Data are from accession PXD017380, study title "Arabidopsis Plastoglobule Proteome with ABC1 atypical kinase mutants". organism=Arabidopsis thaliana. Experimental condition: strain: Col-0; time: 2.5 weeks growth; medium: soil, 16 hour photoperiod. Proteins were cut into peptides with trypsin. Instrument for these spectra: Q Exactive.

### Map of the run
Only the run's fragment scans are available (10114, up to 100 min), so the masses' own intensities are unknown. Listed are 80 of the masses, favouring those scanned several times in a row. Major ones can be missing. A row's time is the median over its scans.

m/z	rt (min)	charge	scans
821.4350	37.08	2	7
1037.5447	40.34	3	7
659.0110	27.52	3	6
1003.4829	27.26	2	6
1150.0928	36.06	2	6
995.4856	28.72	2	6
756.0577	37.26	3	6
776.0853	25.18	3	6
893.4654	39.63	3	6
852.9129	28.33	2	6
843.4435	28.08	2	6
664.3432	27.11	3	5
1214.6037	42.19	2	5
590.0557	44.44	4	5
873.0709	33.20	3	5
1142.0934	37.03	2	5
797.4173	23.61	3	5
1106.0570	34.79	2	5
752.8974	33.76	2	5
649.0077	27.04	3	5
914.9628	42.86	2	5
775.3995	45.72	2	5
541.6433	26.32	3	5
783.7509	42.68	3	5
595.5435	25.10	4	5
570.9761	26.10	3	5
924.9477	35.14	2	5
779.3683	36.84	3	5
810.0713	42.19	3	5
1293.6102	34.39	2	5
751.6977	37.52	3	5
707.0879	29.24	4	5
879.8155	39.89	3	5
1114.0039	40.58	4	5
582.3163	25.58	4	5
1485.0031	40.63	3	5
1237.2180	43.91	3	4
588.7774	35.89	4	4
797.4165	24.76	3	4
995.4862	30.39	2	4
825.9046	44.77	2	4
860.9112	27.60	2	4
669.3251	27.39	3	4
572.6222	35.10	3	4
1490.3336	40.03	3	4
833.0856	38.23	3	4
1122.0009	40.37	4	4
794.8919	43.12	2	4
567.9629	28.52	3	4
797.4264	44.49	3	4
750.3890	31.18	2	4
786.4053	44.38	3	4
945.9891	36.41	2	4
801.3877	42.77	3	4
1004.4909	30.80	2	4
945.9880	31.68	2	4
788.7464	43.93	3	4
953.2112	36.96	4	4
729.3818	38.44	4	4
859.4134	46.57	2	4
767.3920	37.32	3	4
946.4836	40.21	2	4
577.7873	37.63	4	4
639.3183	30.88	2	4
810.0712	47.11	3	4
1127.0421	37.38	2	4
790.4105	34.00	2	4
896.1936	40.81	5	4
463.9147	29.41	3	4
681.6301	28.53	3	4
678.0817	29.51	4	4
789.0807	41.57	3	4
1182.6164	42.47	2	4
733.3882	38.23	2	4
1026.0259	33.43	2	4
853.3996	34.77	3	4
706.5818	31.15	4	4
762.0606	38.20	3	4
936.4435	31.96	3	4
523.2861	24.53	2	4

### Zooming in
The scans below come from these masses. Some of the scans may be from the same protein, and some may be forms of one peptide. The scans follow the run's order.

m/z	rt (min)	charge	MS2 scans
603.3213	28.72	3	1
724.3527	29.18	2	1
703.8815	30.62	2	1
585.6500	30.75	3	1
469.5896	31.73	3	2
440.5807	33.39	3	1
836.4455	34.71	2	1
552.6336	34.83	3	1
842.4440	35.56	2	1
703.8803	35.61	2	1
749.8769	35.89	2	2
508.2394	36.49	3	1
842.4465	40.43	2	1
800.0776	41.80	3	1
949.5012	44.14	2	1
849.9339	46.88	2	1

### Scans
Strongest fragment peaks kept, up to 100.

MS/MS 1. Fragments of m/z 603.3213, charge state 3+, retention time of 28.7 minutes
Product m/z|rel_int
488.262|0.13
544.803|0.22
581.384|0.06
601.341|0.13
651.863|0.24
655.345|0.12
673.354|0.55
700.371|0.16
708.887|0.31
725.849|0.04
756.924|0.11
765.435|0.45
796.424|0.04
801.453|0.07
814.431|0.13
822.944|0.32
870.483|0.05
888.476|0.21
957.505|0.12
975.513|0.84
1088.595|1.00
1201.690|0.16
Peak labels:
  673.35 y5
  801.45 y6
  888.48 y7
  975.51 y8
  488.26 y8++
  1088.60 y9
  544.80 y9++
  1201.69 y10
  601.34 y10++
  651.86 y11++
  708.89 y12++
  765.44 y13++
  822.94 y14++
  655.35 y5-H2O
  870.48 y7-H2O
  957.51 y8-H2O
  756.92 y13-NH3++
  814.43 y14-NH3++
  700.37 b12-H2O++
Match: YDLNTIISSKPK[Carbamidomethyl]DEK, about even or YDLNTIISSKPKDE[Carbamidomethyl]K, less likely or YDLNTIISSKPKDEK[Carbamidomethyl], less likely
Protein: Oxygen-evolving enhancer protein 3-1, chloroplastic (PSBQ1, Q9XFT3), if the peptide is right

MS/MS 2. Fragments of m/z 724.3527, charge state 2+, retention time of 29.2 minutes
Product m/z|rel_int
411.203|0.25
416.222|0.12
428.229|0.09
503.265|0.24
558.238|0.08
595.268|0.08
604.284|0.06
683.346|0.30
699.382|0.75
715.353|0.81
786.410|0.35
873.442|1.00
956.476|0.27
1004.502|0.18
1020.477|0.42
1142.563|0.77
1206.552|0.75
Peak labels:
  416.22 y4
  503.27 y5
  699.38 y7
  786.41 y8
  873.44 y9
  1020.48 y10
  1206.55 y11
  428.23 b3
  956.48 y10-CH4SO
  1142.56 y11-CH4SO
  595.27 y11-NH3++
  411.20 b3-NH3
  558.24 b4-NH3
  715.35 prec-H2O++
Match: QIWM[Oxidation]SSPVSGPSR, almost certain
Protein: Frataxin, mitochondrial (FH, Q9ZR07)

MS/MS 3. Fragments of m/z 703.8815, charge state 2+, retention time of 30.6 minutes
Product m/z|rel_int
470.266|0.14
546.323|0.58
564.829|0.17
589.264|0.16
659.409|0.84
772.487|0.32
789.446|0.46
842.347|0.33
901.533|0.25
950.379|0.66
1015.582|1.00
Peak labels:
  546.32 y5
  659.41 y6
  772.49 y7
  901.53 y8
  1015.58 y9
  564.83 y10++
Match: YDLNT[Formyl]IISSKPK, highly likely
Protein: Oxygen-evolving enhancer protein 3-1, chloroplastic (PSBQ1, Q9XFT3)

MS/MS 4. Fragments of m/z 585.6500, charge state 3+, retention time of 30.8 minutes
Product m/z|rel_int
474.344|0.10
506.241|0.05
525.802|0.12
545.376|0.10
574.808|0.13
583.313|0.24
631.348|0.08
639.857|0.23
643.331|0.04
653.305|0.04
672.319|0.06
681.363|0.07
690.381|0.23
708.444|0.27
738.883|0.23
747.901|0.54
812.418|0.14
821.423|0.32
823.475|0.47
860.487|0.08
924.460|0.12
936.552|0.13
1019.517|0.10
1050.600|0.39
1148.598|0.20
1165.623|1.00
Peak labels:
  474.34 y4
  545.38 y5
  708.44 y6
  823.48 y7
  936.55 y8
  1050.60 y9
  525.80 y9++
  1165.62 y10
  583.31 y10++
  639.86 y11++
  690.38 y12++
  747.90 y13++
  821.42 y14++
  1148.60 y10-NH3
  574.81 y10-NH3++
  631.35 y11-NH3++
  681.36 y12-H2O++
  738.88 y13-H2O++
  812.42 y14-H2O++
Match: LFDTIDNLDYAAKKK, almost certain
Protein: Oxygen-evolving enhancer protein 3-1, chloroplastic (PSBQ1, Q9XFT3)

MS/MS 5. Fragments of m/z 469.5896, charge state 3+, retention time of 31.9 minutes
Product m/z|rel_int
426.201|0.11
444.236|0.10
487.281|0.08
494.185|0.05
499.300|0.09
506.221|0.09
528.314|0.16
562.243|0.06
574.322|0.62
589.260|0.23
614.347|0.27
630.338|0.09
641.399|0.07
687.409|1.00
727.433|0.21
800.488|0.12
Peak labels:
  487.28 y4
  574.32 y5
  687.41 y6
  800.49 y7
  506.22 b4
  589.26 b5-H2O
Match: YDLNTIISSK[Formyl]PK, less likely or YDLNTIISS[Formyl]KPK, less likely
Protein: Oxygen-evolving enhancer protein 3-1, chloroplastic (PSBQ1, Q9XFT3), if the peptide is right

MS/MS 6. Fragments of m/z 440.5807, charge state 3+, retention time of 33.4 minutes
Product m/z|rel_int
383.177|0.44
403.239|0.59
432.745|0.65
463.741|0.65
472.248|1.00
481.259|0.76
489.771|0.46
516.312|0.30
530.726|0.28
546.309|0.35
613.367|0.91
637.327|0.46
Peak labels:
  637.33 y5
  432.75 y7++
  489.77 y8++
  546.31 y9++
  481.26 y8-NH3++
Match: DIINVKPLIDR with an aluminium ion in place of three protons (+23.958 Da) (unlocalised), about even
Protein: Oxygen-evolving enhancer protein 3-1, chloroplastic (PSBQ1, Q9XFT3), if the peptide is right

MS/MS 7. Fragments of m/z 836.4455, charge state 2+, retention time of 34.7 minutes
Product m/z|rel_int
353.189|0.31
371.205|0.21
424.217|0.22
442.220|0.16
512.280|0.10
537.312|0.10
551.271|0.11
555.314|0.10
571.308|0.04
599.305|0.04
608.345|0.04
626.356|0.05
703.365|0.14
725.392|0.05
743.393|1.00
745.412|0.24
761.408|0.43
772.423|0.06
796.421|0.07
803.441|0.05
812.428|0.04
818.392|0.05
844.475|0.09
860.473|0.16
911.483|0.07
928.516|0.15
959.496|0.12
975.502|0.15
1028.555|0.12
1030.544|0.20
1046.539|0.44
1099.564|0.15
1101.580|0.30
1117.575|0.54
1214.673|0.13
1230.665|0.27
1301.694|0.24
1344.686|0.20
Peak labels: nothing assigned
Match: no confident match

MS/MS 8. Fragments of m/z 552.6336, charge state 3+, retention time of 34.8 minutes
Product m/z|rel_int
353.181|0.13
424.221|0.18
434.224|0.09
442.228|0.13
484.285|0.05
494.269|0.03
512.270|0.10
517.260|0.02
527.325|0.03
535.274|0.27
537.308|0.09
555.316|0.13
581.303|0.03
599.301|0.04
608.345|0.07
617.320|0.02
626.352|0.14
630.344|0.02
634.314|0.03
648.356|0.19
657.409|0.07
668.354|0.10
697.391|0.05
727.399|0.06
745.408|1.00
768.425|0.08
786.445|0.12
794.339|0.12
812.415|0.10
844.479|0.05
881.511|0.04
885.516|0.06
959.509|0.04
Peak labels:
  434.22 y4
  535.27 y5
  648.36 y6
  745.41 y7
  844.48 y8
  959.51 y9
  442.23 b4
  555.32 b5
  626.35 b6
  697.39 b7
  812.42 b8
  517.26 y5-H2O
  630.34 y6-H2O
  727.40 y7-H2O
  353.18 b3-H2O
  424.22 b4-H2O
  537.31 b5-H2O
  608.35 b6-H2O
  512.27 PLTAE internal
  599.30 PLTAES internal
Match: EQLALAADVPLTAESK, almost certain
Protein: Acyl carrier protein 4, chloroplastic (ACP4, Q9SW21)
Likely co-fragmented peptide: HVVFGQVVEGLNVVR, 3+, precursor 551.32. Ions: y6 657.41, b6 668.35, y7 786.45, y8 885.52

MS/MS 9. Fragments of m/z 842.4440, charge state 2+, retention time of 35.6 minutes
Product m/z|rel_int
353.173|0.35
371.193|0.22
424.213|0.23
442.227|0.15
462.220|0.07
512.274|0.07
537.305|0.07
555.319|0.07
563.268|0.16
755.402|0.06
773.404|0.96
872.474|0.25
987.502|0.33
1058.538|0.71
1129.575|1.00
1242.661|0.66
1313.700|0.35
Compared with scan 8, this peptide measures about 27.99 Da heavier. Shared peaks include scan 8's b4 and b5. Shifted by that mass: scan 8's y4 to 462.22, y5 to 563.27, y7 to 773.40, y8 to 872.47, y9 to 987.50.
Peak labels:
  462.22 y4
  563.27 y5
  773.40 y7
  872.47 y8
  987.50 y9
  1058.54 y10
  1129.58 y11
  1242.66 y12
  1313.70 y13
  371.19 b3
  442.23 b4
  555.32 b5
  755.40 y7-H2O
  537.31 b5-H2O
  512.27 PLTAE internal
Match: EQLALAADVPLTAES[Formyl]K, more likely than not
Protein: Acyl carrier protein 4, chloroplastic (ACP4, Q9SW21), if the peptide is right

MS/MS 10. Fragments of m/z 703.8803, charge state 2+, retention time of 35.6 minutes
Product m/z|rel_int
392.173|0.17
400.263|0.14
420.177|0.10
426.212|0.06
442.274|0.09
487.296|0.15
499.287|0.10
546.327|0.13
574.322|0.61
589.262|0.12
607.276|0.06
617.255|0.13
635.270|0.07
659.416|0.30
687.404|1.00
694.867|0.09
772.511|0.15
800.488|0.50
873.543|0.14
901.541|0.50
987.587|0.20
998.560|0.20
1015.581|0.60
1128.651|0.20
Peak labels:
  400.26 y3
  487.30 y4
  574.32 y5
  687.40 y6
  800.49 y7
  901.54 y8
  1015.58 y9
  1128.65 y10
  607.28 b5
  442.27 y8-H2O++
  998.56 y9-NH3
  499.29 y9-H2O++
  589.26 b5-H2O
  694.87 prec-H2O++
Match: YDLNTIISSK[Formyl]PK, more likely than not or YDLNTIISS[Formyl]KPK, less likely
Protein: Oxygen-evolving enhancer protein 3-1, chloroplastic (PSBQ1, Q9XFT3), if the peptide is right

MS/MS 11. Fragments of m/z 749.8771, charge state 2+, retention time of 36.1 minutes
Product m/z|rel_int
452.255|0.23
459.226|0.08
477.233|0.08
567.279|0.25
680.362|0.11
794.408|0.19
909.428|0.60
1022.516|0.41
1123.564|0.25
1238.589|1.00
Relative to scan 4, the neutral mass is about 256.19 Da lighter. Moved by the same mass: that scan's y6 to 452.26 (y4 here), y7 to 567.28 (y5 here), y8 to 680.36 (y6 here), y9 to 794.41 (y7 here), y10 to 909.43 (y8 here).
Peak labels:
  452.26 y4
  567.28 y5
  680.36 y6
  794.41 y7
  909.43 y8
  1022.52 y9
  1123.56 y10
  1238.59 y11
  477.23 b4
  459.23 b4-H2O
Match: LFDTIDNLDYAAK, almost certain
Protein: Oxygen-evolving enhancer protein 3-1, chloroplastic (PSBQ1, Q9XFT3)

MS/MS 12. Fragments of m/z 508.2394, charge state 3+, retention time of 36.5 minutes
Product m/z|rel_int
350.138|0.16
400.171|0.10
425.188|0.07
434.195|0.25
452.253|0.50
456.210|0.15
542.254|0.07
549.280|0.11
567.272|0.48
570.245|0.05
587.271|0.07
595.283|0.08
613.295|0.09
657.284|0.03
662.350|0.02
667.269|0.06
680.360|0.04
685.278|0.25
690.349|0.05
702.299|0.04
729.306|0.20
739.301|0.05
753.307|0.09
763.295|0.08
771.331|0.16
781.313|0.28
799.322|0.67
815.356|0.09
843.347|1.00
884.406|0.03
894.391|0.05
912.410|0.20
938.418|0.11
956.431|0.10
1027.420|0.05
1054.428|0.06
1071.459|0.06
Peak labels:
  452.25 y4
  567.27 y5
  680.36 y6
  729.31 b6
  843.35 b7
  956.43 b8
  1071.46 b9
  662.35 y6-H2O
  938.42 b8-H2O
  1054.43 b9-NH3
  815.36 a7
Match: LFDTIDNLDYAAK plus an aluminium ion in place of three protons (+23.958 Da), site not determined, about even
Protein: Oxygen-evolving enhancer protein 3-1, chloroplastic (PSBQ1, Q9XFT3), if the peptide is right

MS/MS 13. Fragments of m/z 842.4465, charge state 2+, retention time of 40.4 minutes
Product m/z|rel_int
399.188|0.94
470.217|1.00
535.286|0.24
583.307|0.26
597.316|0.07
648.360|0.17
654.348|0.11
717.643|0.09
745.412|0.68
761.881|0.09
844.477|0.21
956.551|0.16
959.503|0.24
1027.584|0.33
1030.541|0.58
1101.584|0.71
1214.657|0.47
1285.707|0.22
Compared with scan 8, the neutral mass is about 28.00 Da heavier. The peaks in common include that scan's y6, y7, y8 and y9. Shifted by that mass: scan 8's b4 to 470.22, b5 to 583.31, b6 to 654.35.
Peak labels:
  648.36 y6
  745.41 y7
  844.48 y8
  959.50 y9
  1030.54 y10
  1101.58 y11
  1214.66 y12
  1285.71 y13
  399.19 b3
  470.22 b4
  583.31 b5
  654.35 b6
Match: [Formyl]-EQLALAADVPLTAESK, highly likely
Protein: Acyl carrier protein 4, chloroplastic (ACP4, Q9SW21)

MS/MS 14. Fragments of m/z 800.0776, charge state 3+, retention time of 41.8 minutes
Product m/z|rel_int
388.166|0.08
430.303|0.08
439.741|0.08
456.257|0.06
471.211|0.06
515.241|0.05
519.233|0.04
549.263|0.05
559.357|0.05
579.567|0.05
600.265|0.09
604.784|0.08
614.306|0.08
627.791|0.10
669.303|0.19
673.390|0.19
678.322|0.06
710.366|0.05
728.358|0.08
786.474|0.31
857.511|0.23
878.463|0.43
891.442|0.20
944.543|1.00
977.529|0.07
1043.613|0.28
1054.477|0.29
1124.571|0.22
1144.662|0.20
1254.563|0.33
Peak labels:
  430.30 y4
  673.39 y6
  786.47 y7
  857.51 y8
  944.54 y9
  1043.61 y10
  1144.66 y11
  600.27 b6
  728.36 b7
  1054.48 b9
  1254.56 b11
  627.79 b11++
  519.23 b9-NH3++
  669.30 b12-H2O++
Match: SPSQAEKYYAETVSALNEVLAK, almost certain
Protein: Oxygen-evolving enhancer protein 3-1, chloroplastic (PSBQ1, Q9XFT3)

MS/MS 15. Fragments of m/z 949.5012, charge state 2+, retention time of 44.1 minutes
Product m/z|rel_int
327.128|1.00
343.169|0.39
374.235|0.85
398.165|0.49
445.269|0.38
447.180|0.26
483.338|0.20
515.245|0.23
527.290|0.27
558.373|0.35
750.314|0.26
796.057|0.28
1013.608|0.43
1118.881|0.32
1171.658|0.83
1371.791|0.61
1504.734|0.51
Peak labels:
  374.24 y3
  445.27 y4
  1013.61 y9
  1171.66 y11
  1371.79 y13
  327.13 b2
  398.17 b3
Match: YYAETVSALNEVLAK[Carbamidomethyl]LG, less likely
Protein: Oxygen-evolving enhancer protein 3-1, chloroplastic (PSBQ1, Q9XFT3), if the peptide is right

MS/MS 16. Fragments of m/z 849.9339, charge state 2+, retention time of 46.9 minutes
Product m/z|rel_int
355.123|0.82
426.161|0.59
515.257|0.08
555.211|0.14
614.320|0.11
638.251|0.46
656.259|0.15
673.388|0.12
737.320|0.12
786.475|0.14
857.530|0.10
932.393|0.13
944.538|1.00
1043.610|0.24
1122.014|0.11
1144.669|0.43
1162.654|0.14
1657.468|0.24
Against scan 14, the neutral mass is about 699.36 Da lighter. Recurring here: that scan's y6, y7, y9, y10 and y11. Shifted by that mass: that scan's b9 to 355.12 (b2 here), b11 to 555.21 (b4 here).
Peak labels:
  673.39 y6
  786.48 y7
  944.54 y9
  1043.61 y10
  1144.67 y11
  355.12 b2
  426.16 b3
  555.21 b4
  656.26 b5
  638.25 b5-H2O
  737.32 b6-H2O
Match: [Formyl]-YYAETVSALNEVLAK, highly likely
Protein: Oxygen-evolving enhancer protein 3-1, chloroplastic (PSBQ1, Q9XFT3)

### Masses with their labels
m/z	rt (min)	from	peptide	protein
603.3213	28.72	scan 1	YDLNTIISSKPK[Carbamidomethyl]DEK (uncertain)	PSBQ1, if the peptide is right
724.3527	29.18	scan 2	QIWM[Oxidation]SSPVSGPSR	FH
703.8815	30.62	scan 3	YDLNT[Formyl]IISSKPK	PSBQ1
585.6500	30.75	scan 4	LFDTIDNLDYAAKKK	PSBQ1
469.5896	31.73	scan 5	YDLNTIISSK[Formyl]PK (only a guess)	PSBQ1, if the peptide is right
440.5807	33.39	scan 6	DIINVKPLIDR and an aluminium ion in place of three protons (+23.958 Da), position not fixed by the fragments (only a guess)	PSBQ1, if the peptide is right
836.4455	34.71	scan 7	unassigned	-
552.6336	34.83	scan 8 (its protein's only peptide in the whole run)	EQLALAADVPLTAESK	ACP4 (rests on one peptide)
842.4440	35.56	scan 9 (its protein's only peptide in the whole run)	EQLALAADVPLTAES[Formyl]K (uncertain)	ACP4, if the peptide is right (rests on one peptide)
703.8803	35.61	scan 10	YDLNTIISSK[Formyl]PK (uncertain)	PSBQ1, if the peptide is right
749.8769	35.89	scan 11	LFDTIDNLDYAAK	PSBQ1
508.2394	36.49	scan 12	LFDTIDNLDYAAK plus an aluminium ion in place of three protons (+23.958 Da), site not determined (only a guess)	PSBQ1, if the peptide is right
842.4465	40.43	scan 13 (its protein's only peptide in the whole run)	[Formyl]-EQLALAADVPLTAESK	ACP4 (rests on one peptide)
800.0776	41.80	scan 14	SPSQAEKYYAETVSALNEVLAK	PSBQ1
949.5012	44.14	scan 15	YYAETVSALNEVLAK[Carbamidomethyl]LG (only a guess)	PSBQ1, if the peptide is right
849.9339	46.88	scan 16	[Formyl]-YYAETVSALNEVLAK	PSBQ1

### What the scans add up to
- Scans 3, 4, 11, 14 and 16: 5 peptides of Oxygen-evolving enhancer protein 3-1, chloroplastic (PSBQ1, Q9XFT3). These scans cover residues 162-173 and 186-222 of its 224 residues. Scans 1, 5, 6, 10, 12 and 15 may belong here too.